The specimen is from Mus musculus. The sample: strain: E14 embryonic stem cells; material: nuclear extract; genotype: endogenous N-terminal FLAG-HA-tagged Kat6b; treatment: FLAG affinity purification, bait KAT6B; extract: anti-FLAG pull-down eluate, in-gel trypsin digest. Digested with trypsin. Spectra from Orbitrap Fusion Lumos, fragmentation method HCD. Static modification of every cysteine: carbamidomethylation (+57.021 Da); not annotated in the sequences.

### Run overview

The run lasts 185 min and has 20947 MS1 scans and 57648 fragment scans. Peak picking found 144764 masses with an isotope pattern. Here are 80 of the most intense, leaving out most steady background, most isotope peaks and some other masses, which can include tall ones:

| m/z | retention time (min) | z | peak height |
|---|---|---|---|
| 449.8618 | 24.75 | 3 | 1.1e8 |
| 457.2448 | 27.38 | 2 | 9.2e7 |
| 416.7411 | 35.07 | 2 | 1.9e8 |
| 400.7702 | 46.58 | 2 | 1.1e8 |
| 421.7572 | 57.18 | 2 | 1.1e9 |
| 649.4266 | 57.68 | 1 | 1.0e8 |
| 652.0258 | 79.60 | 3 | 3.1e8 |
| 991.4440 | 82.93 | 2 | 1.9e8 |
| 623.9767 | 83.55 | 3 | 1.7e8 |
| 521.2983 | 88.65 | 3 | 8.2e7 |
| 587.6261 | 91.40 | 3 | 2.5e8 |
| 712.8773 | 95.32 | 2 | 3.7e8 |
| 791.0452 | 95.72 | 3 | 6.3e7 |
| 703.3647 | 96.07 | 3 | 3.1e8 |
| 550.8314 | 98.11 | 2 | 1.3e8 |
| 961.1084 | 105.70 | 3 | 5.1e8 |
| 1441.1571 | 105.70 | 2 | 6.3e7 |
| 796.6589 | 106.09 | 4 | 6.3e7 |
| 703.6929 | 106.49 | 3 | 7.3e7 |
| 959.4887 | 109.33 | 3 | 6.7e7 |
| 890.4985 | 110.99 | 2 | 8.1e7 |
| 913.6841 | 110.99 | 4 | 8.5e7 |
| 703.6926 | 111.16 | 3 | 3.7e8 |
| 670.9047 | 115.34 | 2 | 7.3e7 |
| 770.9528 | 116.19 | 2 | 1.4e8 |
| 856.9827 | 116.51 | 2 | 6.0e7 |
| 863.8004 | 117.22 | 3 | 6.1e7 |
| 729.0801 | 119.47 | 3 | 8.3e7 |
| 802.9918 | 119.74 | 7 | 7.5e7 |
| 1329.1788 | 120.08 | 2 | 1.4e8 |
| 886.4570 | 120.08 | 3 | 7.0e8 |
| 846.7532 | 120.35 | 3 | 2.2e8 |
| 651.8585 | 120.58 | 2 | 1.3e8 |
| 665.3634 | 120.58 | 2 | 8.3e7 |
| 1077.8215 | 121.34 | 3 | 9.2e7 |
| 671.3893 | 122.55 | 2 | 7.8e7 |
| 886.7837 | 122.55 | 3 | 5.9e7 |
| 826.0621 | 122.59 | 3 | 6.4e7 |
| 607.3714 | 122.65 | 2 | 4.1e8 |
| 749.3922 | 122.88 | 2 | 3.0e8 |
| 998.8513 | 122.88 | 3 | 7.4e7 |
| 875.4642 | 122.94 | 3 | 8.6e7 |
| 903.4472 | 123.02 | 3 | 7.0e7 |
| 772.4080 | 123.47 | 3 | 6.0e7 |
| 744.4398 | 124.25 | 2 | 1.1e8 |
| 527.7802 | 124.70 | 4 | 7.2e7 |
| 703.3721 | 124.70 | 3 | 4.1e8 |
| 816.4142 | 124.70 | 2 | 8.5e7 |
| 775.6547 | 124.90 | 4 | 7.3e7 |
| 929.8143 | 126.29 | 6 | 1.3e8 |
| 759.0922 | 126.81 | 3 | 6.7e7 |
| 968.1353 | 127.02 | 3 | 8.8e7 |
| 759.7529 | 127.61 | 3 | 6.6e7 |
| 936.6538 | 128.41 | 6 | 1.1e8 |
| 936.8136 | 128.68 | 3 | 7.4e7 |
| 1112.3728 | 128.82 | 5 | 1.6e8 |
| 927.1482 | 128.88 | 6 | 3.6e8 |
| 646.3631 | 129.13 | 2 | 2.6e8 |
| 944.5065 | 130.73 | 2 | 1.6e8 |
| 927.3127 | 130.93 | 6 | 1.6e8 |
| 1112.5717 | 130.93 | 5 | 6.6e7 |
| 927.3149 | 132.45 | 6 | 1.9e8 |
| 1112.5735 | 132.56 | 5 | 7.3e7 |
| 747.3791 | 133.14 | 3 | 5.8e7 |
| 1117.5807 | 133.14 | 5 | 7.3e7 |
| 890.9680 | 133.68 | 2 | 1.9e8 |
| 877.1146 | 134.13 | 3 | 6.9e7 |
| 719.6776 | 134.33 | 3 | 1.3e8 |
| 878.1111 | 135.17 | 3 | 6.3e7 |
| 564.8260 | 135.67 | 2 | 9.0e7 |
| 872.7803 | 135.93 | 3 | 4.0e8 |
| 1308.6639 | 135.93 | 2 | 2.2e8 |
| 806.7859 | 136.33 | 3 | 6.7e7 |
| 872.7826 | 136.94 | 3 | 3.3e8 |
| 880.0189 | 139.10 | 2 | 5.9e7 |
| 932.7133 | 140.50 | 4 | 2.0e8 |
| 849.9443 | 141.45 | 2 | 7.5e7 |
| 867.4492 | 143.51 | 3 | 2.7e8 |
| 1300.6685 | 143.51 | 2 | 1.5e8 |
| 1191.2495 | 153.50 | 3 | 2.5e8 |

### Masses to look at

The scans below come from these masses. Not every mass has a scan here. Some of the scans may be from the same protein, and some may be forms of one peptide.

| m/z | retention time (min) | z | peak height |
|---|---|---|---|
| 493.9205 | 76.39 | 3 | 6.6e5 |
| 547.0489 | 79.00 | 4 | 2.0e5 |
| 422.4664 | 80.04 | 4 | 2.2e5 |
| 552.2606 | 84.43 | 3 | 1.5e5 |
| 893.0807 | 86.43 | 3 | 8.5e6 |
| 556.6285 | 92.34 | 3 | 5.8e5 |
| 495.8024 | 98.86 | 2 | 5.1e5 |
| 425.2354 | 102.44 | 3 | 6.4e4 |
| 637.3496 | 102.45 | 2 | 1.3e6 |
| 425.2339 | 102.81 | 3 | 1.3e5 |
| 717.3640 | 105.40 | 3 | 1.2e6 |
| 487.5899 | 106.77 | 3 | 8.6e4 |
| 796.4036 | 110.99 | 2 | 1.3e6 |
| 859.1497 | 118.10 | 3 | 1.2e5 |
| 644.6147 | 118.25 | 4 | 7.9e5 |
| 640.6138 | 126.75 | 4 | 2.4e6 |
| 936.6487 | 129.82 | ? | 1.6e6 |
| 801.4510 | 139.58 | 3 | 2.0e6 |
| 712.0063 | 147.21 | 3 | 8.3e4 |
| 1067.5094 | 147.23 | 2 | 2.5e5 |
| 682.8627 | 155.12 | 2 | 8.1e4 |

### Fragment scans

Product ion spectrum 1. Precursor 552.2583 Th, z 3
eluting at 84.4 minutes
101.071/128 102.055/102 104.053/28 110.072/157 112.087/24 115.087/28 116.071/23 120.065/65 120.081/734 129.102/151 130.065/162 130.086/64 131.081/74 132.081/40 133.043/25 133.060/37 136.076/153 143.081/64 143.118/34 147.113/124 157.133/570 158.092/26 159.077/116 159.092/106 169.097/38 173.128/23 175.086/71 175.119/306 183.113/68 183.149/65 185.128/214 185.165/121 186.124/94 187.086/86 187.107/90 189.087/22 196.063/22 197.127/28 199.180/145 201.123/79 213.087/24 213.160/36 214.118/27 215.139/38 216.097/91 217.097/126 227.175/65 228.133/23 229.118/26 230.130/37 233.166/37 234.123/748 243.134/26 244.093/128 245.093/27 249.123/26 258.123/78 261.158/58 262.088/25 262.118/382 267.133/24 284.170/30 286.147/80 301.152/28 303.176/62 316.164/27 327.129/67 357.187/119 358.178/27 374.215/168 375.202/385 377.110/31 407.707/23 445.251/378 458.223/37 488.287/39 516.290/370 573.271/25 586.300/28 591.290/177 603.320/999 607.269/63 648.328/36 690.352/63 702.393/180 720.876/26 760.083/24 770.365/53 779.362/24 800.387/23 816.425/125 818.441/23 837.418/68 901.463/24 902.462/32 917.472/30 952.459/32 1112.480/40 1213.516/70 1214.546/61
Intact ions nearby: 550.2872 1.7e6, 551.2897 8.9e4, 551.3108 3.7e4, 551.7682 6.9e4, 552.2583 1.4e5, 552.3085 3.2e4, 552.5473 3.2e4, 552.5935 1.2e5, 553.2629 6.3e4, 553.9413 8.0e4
Putative peptide: AIAWTCDFVGSYHK
Est. probability: 99%
Peak identities: 110.07 Imm-H | 120.08 Imm-F | 129.10 y1-H2O | 130.09 y1-NH3 | 133.04 Imm-C(cam) | 136.08 Imm-Y | 147.11 y1 | 157.13 a2 | 159.09 Imm-W | 185.13 b2 | 284.17 y2 | 377.11 internal TCD | 573.27 y5-H2O | 591.29 y5 | 607.27 y10^2+ | 690.35 y6 | 837.42 y7 | 952.46 y8 | 1112.48 y9 | 1213.52 y10

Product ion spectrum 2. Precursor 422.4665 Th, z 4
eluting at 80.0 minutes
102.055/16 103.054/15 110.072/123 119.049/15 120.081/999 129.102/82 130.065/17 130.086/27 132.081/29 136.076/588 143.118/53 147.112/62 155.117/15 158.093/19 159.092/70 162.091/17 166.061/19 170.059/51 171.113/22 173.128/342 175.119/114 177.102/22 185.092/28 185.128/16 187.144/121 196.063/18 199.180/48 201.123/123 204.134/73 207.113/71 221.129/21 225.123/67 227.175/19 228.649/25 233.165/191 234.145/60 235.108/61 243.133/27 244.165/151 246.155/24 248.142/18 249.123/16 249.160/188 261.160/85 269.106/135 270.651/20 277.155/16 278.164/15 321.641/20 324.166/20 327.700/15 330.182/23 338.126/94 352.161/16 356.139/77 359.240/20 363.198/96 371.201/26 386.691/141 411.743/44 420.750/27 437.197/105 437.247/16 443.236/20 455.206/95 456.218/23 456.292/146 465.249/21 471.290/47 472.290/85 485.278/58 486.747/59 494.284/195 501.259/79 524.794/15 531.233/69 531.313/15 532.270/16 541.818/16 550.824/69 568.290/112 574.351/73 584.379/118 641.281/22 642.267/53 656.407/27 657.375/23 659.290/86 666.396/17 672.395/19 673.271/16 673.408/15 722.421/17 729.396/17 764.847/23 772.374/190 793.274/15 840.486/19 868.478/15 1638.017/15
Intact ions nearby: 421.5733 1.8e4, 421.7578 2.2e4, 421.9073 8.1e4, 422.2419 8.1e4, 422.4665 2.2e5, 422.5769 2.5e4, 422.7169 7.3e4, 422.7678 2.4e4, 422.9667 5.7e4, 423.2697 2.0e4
Putative peptide: MHSVLFSILQCHSK
Est. probability: 99%
Peak identities: 110.07 Imm-H | 120.08 Imm-F | 129.10 y1-H2O | 130.09 y1-NH3 | 147.11 y1 | 177.10 y3-H2O^2+ | 234.15 y2 | 269.11 b2 | 324.17 internal HSV | 338.13 b3-H2O | 356.14 b3 | 371.20 y3 | 386.69 y6^2+ | 437.20 b4-H2O | 437.25 internal HSVL | 443.24 y7^2+ | 455.21 b4 | 486.75 y8^2+ | 531.23 y4 | 568.29 b5 | 641.28 y5-H2O | 642.27 y5-NH3 | 659.29 y5 | 772.37 y6

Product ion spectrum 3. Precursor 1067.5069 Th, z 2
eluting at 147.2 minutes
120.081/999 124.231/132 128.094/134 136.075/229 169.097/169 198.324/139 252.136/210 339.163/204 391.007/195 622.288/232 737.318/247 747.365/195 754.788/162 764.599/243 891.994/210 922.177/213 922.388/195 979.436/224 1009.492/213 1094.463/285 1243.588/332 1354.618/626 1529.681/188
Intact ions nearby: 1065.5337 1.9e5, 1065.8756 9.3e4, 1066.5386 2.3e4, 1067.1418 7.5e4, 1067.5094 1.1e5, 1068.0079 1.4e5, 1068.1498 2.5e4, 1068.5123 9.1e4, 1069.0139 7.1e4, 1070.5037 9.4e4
Putative peptide: FYSPATIFIDEIDSICSR
Est. probability: 90%
Peak identities: 120.08 Imm-F | 136.08 Imm-Y | 622.29 y5 | 737.32 y6 | 979.44 y8 | 1094.46 y9 | 1354.62 y11

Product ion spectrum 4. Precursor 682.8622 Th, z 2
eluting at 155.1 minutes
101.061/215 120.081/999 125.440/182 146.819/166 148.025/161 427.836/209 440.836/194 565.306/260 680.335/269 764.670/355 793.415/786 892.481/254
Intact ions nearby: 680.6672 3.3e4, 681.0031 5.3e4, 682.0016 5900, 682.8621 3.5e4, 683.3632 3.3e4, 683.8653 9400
Putative peptide: [Gln->pyro-Glu]-QLTFVLDYINR
Est. probability: 90%
Peak identities: 120.08 Imm-F | 565.31 y4 | 680.34 y5 | 793.42 y6 | 892.48 y7

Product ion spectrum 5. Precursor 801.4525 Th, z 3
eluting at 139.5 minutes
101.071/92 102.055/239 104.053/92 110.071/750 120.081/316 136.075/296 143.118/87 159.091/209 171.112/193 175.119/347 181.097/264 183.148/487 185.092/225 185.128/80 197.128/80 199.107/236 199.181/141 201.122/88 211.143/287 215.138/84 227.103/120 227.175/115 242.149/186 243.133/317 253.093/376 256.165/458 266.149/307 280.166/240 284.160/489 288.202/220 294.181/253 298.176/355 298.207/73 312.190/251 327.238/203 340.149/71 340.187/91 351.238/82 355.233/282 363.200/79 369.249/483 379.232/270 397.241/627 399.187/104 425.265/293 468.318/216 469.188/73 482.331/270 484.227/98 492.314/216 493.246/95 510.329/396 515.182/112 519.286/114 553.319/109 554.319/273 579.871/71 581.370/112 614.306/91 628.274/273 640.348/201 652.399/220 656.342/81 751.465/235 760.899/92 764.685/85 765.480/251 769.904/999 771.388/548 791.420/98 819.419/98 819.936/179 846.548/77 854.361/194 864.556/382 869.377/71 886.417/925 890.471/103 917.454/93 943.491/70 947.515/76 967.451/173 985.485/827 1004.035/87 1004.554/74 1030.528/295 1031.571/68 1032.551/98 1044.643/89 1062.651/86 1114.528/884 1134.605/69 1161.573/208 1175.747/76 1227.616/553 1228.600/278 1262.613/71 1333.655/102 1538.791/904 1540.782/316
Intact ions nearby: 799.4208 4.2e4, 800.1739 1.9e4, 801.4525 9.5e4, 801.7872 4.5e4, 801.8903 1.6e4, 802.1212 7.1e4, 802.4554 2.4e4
Putative peptide: LPSVLLAAVPTLLEVDMSQHLR
Est. probability: 99%
Peak identities: 101.07 Imm-Q | 102.06 Imm-E | 104.05 Imm-M | 110.07 Imm-H | 143.12 internal AV-CO | 171.11 internal AV | 175.12 y1 | 181.10 internal PT-H2O | 183.15 a2 | 185.09 internal PS | 185.13 internal LA | 197.13 internal VP | 199.11 internal PT | 199.18 internal LL-CO | 211.14 b2 | 215.14 internal TL | 227.18 internal LL | 242.15 internal AAV | 243.13 internal LE | 256.17 internal LAA | 266.15 internal PSV-H2O | 280.17 b3-H2O | 284.16 internal PSV | 288.20 y2 | 294.18 internal PTL-H2O | 298.18 b3 | 312.19 internal PTL | 355.23 internal LAAV | 369.25 a4 | 379.23 b4-H2O | 397.24 b4 | 425.27 y3 | 482.33 a5 | 492.31 b5-H2O | 493.25 y8^2+ | 510.33 b5 | 553.32 y4 | 554.32 internal PTLLE | 614.31 y10^2+ | 640.35 y5 | 760.90 y13-H2O^2+ | 765.48 b8 | 769.90 y13^2+ | 771.39 y6 | 846.55 b9-H2O | 864.56 b9 | 869.38 y7-NH3 | 886.42 y7 | 890.47 y16^2+ | 985.49 y8 | 1044.64 b11-H2O | 1062.65 b11 | 1114.53 y9 | 1175.75 b12 | 1227.62 y10 | 1538.79 y13
Probably mixed in: HDFDLPELVATMLNFHGVSTR, charge 3, m/z 800.40; its peaks: 253.09 b2 | 363.20 y3 | 519.29 y5 | 628.27 b5 | 656.34 y6 | 854.36 b7 | 917.45 y8 | 967.45 b8 | 1161.57 y10 | 1333.66 y12

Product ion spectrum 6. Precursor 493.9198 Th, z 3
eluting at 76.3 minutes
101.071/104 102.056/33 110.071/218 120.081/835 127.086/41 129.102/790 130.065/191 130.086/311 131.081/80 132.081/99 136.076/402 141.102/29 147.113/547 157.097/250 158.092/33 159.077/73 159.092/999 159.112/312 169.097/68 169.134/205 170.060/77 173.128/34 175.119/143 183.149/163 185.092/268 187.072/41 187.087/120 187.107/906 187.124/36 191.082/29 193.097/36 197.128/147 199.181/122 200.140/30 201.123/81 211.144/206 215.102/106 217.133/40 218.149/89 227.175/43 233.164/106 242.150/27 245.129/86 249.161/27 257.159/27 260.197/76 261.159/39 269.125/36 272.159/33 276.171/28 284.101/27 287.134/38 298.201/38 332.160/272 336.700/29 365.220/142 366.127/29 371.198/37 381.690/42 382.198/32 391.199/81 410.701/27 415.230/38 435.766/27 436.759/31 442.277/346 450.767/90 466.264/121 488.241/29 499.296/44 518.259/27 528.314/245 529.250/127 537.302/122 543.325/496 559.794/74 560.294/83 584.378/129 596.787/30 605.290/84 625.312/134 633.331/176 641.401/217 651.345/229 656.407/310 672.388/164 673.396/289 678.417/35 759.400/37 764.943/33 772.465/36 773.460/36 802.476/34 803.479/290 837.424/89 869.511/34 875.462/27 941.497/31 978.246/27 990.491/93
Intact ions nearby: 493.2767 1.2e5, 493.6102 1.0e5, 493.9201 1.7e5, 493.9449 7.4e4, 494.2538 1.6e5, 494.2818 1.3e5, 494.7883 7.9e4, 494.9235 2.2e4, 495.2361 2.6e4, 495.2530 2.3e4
Putative peptide: DVFKDLHSDYLK
Est. probability: 99%
Peak identities: 110.07 Imm-H | 120.08 Imm-F | 129.10 y1-H2O | 130.09 y1-NH3 | 136.08 Imm-Y | 147.11 y1 | 187.11 a2 | 215.10 b2 | 260.20 y2 | 366.13 internal SDY | 381.69 y6^2+ | 391.20 internal FKD | 488.24 precursor-NH3^3+ | 529.25 b9^2+ | 559.79 y9^2+ | 560.29 y9^2+ isotope | 605.29 b5 | 625.31 y5 | 633.33 y10^2+ | 837.42 b7-H2O | 875.46 y7 | 990.49 y8

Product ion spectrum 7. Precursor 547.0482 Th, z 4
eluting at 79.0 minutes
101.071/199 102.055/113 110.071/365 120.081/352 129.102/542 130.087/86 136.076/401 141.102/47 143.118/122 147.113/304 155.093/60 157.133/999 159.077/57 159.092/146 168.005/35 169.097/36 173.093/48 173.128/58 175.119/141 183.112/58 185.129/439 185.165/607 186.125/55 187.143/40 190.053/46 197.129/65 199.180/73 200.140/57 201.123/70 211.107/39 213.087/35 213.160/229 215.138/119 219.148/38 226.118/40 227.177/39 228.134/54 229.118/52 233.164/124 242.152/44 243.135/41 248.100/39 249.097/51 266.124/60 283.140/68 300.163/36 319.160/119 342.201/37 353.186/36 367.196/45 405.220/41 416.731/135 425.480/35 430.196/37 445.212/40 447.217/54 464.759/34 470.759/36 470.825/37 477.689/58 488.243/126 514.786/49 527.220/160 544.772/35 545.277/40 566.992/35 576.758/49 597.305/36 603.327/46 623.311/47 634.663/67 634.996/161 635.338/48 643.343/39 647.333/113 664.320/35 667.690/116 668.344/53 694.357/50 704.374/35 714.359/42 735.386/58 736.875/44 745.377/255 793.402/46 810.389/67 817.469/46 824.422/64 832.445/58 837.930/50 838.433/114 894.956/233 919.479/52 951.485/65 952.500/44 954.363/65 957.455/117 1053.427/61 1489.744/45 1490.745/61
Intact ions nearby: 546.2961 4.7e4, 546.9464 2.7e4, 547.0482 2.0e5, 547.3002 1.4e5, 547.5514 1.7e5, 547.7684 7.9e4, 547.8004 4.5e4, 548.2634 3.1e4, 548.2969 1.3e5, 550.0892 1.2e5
Putative peptide: ALVLNGKPGHLQFYSLQGDK
Est. probability: 99%
Peak identities: 101.07 Imm-Q | 110.07 Imm-H | 120.08 Imm-F | 129.10 y1-H2O | 130.09 y1-NH3 | 136.08 Imm-Y | 147.11 y1 | 157.13 a2 | 173.13 internal SL-CO | 183.11 internal SL-H2O | 185.13 b2 | 185.17 internal LV-CO | 186.13 internal GK | 200.14 internal LN-CO | 201.12 internal SL | 213.16 internal LV | 228.13 internal LN | 300.16 internal NGK | 319.16 y3 | 405.22 internal PGHL | 430.20 y4-NH3 | 447.22 y4 | 634.66 y17^3+ | 647.33 y6 | 667.69 y18^3+ | 668.34 y11^2+ | 736.88 y13-NH3^2+ | 745.38 y13^2+ | 810.39 y7 | 837.93 y15^2+ | 894.96 y16^2+ | 951.49 y17^2+ | 957.46 y8 | 1489.74 y13 | 1490.75 y13 isotope

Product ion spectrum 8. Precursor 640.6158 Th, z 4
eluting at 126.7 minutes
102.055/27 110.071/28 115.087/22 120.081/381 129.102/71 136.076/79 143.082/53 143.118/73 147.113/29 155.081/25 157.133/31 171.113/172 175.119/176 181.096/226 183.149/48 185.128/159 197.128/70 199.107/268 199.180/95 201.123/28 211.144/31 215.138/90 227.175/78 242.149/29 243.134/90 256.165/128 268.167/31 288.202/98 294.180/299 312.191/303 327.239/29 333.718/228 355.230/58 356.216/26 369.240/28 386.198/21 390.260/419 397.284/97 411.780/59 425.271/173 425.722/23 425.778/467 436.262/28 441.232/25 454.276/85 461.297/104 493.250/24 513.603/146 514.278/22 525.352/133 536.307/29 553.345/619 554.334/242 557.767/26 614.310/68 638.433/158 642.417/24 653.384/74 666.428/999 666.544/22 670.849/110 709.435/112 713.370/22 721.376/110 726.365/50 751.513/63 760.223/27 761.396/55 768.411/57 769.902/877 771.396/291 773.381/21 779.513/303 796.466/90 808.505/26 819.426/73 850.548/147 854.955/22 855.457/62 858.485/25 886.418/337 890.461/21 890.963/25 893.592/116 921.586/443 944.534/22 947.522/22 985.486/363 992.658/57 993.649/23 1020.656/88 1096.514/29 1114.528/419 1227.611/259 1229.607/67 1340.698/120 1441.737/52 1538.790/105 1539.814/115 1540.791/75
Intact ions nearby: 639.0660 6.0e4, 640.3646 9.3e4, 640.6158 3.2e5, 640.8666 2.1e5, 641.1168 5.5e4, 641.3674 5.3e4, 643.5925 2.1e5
Putative peptide: RLPSVLLAAVPTLLEVDMSQHLR selected as M+1
Est. probability: 99%
Peak identities: 102.06 Imm-E | 110.07 Imm-H | 115.09 internal AA-CO | 143.08 internal AA | 143.12 internal AV-CO | 157.13 internal LA-CO | 171.11 internal AV | 175.12 y1 | 181.10 internal PT-H2O | 183.15 internal LP-CO | 185.13 internal LA | 197.13 internal VP | 199.11 internal PT | 199.18 internal LL-CO | 211.14 internal LP | 215.14 internal TL | 227.18 internal LL | 242.15 internal AAV | 243.13 internal LE | 256.17 internal LAA | 268.17 internal AVP | 288.20 y2 | 294.18 internal PTL-H2O | 312.19 internal PTL | 333.72 b6^2+ | 356.22 internal LLE | 386.20 y6^2+ | 390.26 b7^2+ | 425.78 b8^2+ | 436.26 b4-H2O | 454.28 b4 | 461.30 b9^2+ | 493.25 y8^2+ | 513.60 y13^3+ | 525.35 a5 | 553.35 b5 | 557.77 y9^2+ | 614.31 y10^2+ | 638.43 a6 | 653.38 internal PTLLEV | 666.43 b6 | 670.85 y11^2+ | 721.38 y12^2+ | 751.51 a7 | 761.40 y13-NH3^2+ | 769.90 y13^2+ | 771.40 y6 | 779.51 b7 | 850.55 b8 | 854.96 y15^2+ | 855.46 y15^2+ isotope | 886.42 y7 | 893.59 a9 | 921.59 b9 | 985.49 y8 | 992.66 a10 | 1020.66 b10 | 1096.51 y9-H2O | 1114.53 y9 | 1227.61 y10 | 1340.70 y11 | 1441.74 y12 | 1538.79 y13

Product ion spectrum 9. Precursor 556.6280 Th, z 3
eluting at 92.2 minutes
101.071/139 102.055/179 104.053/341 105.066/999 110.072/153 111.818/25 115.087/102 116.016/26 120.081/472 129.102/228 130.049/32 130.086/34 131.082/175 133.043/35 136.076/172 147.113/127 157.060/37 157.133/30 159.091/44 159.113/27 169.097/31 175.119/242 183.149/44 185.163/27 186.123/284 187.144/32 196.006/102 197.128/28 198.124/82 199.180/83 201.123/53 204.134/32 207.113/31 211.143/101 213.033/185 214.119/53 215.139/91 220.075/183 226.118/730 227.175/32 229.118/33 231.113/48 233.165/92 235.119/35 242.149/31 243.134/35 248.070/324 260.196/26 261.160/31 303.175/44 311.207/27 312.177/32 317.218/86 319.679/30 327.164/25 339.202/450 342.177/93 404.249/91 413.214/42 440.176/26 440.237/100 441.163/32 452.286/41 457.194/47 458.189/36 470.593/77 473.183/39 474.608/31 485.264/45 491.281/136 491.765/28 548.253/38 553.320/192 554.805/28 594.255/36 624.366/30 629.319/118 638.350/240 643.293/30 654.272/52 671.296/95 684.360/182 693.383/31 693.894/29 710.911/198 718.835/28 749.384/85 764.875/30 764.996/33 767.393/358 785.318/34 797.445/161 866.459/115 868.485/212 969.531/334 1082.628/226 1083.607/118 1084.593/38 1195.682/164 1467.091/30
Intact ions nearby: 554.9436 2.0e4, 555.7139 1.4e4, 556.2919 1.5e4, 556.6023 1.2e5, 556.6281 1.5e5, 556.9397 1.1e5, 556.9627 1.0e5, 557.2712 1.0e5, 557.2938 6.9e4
Putative peptide: SCPQIITALMLQHR
Est. probability: 99%
Peak identities: 101.07 Imm-Q | 104.05 Imm-M | 110.07 Imm-H | 133.04 Imm-C(cam) | 175.12 y1 | 220.08 a2 | 248.07 b2 | 312.18 y2 | 339.20 internal PQI | 440.24 y3 | 452.29 internal PQII | 473.18 b4 | 485.26 y8^2+ | 553.32 y4 | 684.36 y5 | 710.91 y12^2+ | 797.45 y6 | 868.49 y7 | 969.53 y8

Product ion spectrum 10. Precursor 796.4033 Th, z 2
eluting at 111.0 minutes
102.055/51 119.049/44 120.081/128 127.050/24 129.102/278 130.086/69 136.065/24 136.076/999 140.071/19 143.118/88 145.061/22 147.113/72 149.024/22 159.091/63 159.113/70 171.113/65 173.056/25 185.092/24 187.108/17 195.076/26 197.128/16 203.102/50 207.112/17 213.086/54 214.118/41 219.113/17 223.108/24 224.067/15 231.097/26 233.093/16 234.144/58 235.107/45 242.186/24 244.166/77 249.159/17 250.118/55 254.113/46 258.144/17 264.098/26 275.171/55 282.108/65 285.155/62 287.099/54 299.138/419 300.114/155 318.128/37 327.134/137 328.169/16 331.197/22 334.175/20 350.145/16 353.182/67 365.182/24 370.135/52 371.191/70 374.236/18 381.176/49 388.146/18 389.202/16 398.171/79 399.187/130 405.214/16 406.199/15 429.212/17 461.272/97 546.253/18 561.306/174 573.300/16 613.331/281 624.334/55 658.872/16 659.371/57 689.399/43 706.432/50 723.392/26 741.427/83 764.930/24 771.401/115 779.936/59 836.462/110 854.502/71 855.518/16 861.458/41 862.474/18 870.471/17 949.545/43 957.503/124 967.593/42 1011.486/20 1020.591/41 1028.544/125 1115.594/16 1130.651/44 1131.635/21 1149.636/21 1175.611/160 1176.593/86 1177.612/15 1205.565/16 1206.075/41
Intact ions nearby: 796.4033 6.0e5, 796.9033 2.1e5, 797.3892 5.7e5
Putative peptide: ETSVFASVFYSVQK
Est. probability: 99%
Peak identities: 102.06 a1 | 120.08 Imm-F | 129.10 y1-H2O | 130.09 y1-NH3 | 136.08 Imm-Y | 147.11 y1 | 203.10 a2 | 213.09 b2-H2O | 231.10 b2 | 258.14 y2-NH3 | 275.17 y2 | 318.13 b3 | 334.18 internal SVF | 374.24 y3 | 398.17 internal FYS | 399.19 b4-H2O | 405.21 internal SVFA | 461.27 y4 | 546.25 b5-H2O | 624.33 y5 | 771.40 y6 | 870.47 y7 | 957.50 y8 | 1028.54 y9 | 1175.61 y10

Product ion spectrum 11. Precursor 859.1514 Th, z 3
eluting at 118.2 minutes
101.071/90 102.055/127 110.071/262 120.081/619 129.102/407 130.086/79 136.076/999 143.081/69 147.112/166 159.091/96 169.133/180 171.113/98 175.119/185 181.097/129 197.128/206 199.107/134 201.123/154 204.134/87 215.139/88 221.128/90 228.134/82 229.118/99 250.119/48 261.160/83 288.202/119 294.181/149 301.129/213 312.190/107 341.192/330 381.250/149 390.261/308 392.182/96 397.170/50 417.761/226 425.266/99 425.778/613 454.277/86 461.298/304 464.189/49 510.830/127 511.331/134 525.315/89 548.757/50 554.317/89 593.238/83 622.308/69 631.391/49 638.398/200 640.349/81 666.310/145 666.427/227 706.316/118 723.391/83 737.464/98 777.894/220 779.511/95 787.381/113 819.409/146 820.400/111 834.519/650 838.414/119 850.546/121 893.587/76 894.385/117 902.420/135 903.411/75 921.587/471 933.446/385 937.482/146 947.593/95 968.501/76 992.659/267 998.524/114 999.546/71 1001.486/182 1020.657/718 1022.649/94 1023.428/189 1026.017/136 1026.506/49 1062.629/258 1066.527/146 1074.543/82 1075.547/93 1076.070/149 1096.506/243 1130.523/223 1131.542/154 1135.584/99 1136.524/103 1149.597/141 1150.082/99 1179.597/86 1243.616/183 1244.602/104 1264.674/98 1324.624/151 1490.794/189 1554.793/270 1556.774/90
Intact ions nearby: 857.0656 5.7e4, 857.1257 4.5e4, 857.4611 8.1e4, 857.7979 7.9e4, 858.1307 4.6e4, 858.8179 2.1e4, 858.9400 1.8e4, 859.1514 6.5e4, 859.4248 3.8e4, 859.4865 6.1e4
Putative peptide: RLPSVLLAAVPTLLEVDM[Oxidation]SQHLR selected as M+1
Est. probability: 99%
Peak identities: 101.07 Imm-Q | 102.06 Imm-E | 110.07 Imm-H | 175.12 y1 | 288.20 y2 | 294.18 internal PTL-H2O | 312.19 internal PTL | 381.25 b7-H2O^2+ | 390.26 b7^2+ | 425.27 y3 | 425.78 b8^2+ | 454.28 b4 | 461.30 b9^2+ | 510.83 b10^2+ | 511.33 b10^2+ isotope | 554.32 internal PTLLE | 622.31 y10^2+ | 640.35 y5 | 666.43 b6 | 723.39 y6-CH4SO | 777.89 y13^2+ | 779.51 b7 | 787.38 y6 | 838.41 y7-CH4SO | 850.55 b8 | 893.59 a9 | 902.42 y7 | 921.59 b9 | 937.48 y8-CH4SO | 992.66 a10 | 1001.49 y8 | 1020.66 b10 | 1066.53 y9-CH4SO | 1130.52 y9 | 1243.62 y10 | 1490.79 y13-CH4SO | 1554.79 y13

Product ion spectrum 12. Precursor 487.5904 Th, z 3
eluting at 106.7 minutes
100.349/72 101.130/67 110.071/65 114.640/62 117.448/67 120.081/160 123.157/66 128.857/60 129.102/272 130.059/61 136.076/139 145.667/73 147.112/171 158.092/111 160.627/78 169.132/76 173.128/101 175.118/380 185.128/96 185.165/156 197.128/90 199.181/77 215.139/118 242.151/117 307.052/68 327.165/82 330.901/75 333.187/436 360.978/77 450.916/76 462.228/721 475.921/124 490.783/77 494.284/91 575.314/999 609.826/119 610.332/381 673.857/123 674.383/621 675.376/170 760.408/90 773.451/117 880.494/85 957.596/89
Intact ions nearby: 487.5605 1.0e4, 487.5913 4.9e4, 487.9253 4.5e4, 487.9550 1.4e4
Putative peptide: GSVDDLTVVLESAR
Est. probability: 90%
Peak identities: 158.09 y1-NH3 | 175.12 y1 | 197.13 internal LT-H2O | 215.14 internal LT | 333.19 y3 | 462.23 y4 | 575.31 y5 | 674.38 y6 | 773.45 y7

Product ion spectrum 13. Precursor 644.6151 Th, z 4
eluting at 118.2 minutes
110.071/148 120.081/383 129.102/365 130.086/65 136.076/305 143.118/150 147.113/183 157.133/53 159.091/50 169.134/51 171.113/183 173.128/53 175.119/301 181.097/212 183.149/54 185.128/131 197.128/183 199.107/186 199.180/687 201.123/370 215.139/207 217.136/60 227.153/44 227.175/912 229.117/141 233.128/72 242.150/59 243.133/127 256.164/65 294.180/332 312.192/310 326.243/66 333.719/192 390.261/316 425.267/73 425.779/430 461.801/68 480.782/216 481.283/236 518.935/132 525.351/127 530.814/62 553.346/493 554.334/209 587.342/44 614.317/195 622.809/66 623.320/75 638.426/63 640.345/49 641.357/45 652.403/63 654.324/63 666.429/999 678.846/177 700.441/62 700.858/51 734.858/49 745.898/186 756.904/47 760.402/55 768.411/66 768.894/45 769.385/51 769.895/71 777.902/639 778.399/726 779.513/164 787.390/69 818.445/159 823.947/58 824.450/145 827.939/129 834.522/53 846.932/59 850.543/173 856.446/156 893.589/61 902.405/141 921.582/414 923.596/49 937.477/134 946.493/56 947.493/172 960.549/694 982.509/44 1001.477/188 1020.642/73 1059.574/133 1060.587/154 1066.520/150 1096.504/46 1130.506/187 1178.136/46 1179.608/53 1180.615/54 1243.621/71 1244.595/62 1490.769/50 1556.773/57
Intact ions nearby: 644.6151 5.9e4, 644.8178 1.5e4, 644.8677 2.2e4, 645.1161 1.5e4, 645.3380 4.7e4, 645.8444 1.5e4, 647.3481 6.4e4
Putative peptide: RLPSVLLAAVPTLLEVDM[Oxidation]SQHLR selected as M+1
Est. probability: 99%
Peak identities: 110.07 Imm-H | 175.12 y1 | 242.15 internal AAV | 256.16 internal LAA | 294.18 internal PTL-H2O | 312.19 internal PTL | 326.24 internal VLL | 333.72 b6^2+ | 390.26 b7^2+ | 425.27 y3 | 425.78 b8^2+ | 518.94 y13^3+ | 525.35 a5 | 553.35 b5 | 623.32 y5-NH3 | 640.35 y5 | 666.43 b6 | 678.85 y11^2+ | 745.90 y13-CH4SO^2+ | 768.89 y13-H2O^2+ | 769.39 y6-H2O | 777.90 y13^2+ | 778.40 y13^2+ isotope | 779.51 b7 | 787.39 y6 | 818.45 y14-H2O^2+ | 850.54 b8 | 893.59 a9 | 902.41 y7 | 921.58 b9 | 937.48 y8-CH4SO | 946.49 y17-NH3^2+ | 1001.48 y8 | 1020.64 b10 | 1066.52 y9-CH4SO | 1130.51 y9 | 1179.61 y10-CH4SO | 1180.62 y10-CH4SO isotope | 1243.62 y10

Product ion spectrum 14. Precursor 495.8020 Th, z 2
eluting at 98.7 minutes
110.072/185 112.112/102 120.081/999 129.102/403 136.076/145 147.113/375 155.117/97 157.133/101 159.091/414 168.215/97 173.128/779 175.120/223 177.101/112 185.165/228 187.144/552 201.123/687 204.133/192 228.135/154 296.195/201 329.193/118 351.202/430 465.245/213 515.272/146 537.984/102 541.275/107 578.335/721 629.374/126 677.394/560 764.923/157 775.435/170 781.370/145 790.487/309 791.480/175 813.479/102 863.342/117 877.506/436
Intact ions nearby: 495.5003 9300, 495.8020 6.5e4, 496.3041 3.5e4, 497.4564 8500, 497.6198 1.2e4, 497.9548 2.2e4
Putative peptide: LSLVLNFGK
Est. probability: 99%
Peak identities: 120.08 Imm-F | 129.10 y1-H2O | 147.11 y1 | 173.13 a2 | 201.12 b2 | 204.13 y2 | 228.14 internal LN | 296.20 b3-H2O | 351.20 y3 | 465.25 y4 | 578.34 y5 | 677.39 y6 | 790.49 y7 | 877.51 y8

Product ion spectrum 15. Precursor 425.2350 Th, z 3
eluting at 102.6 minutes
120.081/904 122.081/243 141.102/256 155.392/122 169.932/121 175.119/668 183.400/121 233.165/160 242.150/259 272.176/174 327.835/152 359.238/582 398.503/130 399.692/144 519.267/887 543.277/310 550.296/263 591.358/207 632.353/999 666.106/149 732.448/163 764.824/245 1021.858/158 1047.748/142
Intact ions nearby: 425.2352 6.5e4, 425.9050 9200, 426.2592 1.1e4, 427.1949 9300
Putative peptide: SDLQVVLCAIR
Est. probability: 99%
Peak identities: 175.12 y1 | 242.15 internal LQ | 359.24 y3 | 519.27 y4 | 543.28 b5 | 632.35 y5

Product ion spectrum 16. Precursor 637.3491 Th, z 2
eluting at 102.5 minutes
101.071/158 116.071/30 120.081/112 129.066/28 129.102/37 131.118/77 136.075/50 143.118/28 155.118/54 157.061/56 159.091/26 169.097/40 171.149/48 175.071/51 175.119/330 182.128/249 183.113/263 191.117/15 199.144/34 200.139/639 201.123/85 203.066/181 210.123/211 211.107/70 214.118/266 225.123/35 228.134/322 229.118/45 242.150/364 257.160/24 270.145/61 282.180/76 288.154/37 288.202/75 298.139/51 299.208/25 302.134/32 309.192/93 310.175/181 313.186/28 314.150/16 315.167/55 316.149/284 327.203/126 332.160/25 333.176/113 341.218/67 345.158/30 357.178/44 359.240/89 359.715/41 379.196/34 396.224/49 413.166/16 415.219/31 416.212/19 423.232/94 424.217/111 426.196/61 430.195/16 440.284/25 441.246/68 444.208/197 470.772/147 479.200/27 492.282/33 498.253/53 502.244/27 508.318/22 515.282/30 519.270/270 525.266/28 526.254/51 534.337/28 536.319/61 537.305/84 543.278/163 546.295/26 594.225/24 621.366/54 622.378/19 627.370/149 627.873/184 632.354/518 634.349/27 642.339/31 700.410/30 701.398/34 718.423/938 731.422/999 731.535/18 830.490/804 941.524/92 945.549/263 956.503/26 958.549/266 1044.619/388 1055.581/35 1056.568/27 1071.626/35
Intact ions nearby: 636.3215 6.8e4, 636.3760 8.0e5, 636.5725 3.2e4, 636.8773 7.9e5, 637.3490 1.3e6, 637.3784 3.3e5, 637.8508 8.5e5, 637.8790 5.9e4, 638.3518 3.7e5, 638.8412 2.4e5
Same neutral mass as scan 15, at another charge and at about the same time. The peaks in common include scan 15's b5, y1, y3, y4 and y5.
Putative peptide: SDLQVVLCAIR
Est. probability: 99%
Peak identities: 101.07 Imm-Q | 175.07 a2 | 175.12 y1 | 203.07 b2 | 288.15 a3 | 288.20 y2 | 298.14 b3-H2O | 316.15 b3 | 327.20 internal QVV | 341.22 internal LQV | 345.16 internal LCA | 357.18 internal DLQ | 359.24 y3 | 416.21 a4 | 426.20 b4-H2O | 440.28 internal LQVV | 444.21 b4 | 502.24 y4-NH3 | 515.28 a5 | 519.27 y4 | 525.27 b5-H2O | 526.25 b5-NH3 | 536.32 y9^2+ | 543.28 b5 | 632.35 y5 | 642.34 b6 | 731.42 y6 | 830.49 y7 | 941.52 y8-NH3 | 958.55 y8 | 1071.63 y9

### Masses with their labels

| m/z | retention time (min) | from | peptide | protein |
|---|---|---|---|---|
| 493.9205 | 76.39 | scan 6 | DVFKDLHSDYLK | Urb2 |
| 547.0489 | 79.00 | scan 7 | ALVLNGKPGHLQFYSLQGDK | Wdr75 |
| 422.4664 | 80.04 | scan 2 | MHSVLFSILQCHSK | Urb2 |
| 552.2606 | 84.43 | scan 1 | AIAWTCDFVGSYHK | Wdr75 |
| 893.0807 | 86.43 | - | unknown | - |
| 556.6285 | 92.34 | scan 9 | SCPQIITALMLQHR | Urb2 |
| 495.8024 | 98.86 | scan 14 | LSLVLNFGK | Urb2 |
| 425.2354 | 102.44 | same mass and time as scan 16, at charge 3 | SDLQVVLCAIR | Urb2 |
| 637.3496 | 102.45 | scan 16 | SDLQVVLCAIR | Urb2 |
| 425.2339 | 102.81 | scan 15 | SDLQVVLCAIR | Urb2 |
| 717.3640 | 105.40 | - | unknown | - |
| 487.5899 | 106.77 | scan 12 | GSVDDLTVVLESAR | Urb2 |
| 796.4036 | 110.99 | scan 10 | ETSVFASVFYSVQK | Urb2 |
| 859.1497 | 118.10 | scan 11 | RLPSVLLAAVPTLLEVDM[Oxidation]SQHLR selected as M+1 | Urb2 |
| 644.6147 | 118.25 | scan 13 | RLPSVLLAAVPTLLEVDM[Oxidation]SQHLR selected as M+1 | Urb2 |
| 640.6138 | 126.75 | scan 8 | RLPSVLLAAVPTLLEVDMSQHLR selected as M+1 | Urb2 |
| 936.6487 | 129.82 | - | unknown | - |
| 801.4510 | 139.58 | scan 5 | LPSVLLAAVPTLLEVDMSQHLR | Urb2 |
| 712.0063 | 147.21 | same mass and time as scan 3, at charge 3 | FYSPATIFIDEIDSICSR | Katna1 |
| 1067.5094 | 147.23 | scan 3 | FYSPATIFIDEIDSICSR | Katna1 |
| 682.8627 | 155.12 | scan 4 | [Gln->pyro-Glu]-QLTFVLDYINR | Wdr75 |

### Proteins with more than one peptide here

- Scans 1, 4 and 7: 3 peptides of WD repeat-containing protein 75 (Wdr75, Q3U821). These scans cover residues 145-155, 347-366 and 484-497 of its 830 residues.
- Scans 2, 5, 6, 8, 9, 10, 11, 12, 13, 14, 15 and 16: 9 peptides of URB2 ribosome biogenesis 2 homolog (S. cerevisiae) (Urb2, E9Q7L1). These scans cover residues 1017-1025, 1109-1131, 1195-1208, 1262-1272, 1293-1306, 1370-1383, 1413-1426 and 1499-1510 of its 1524 residues.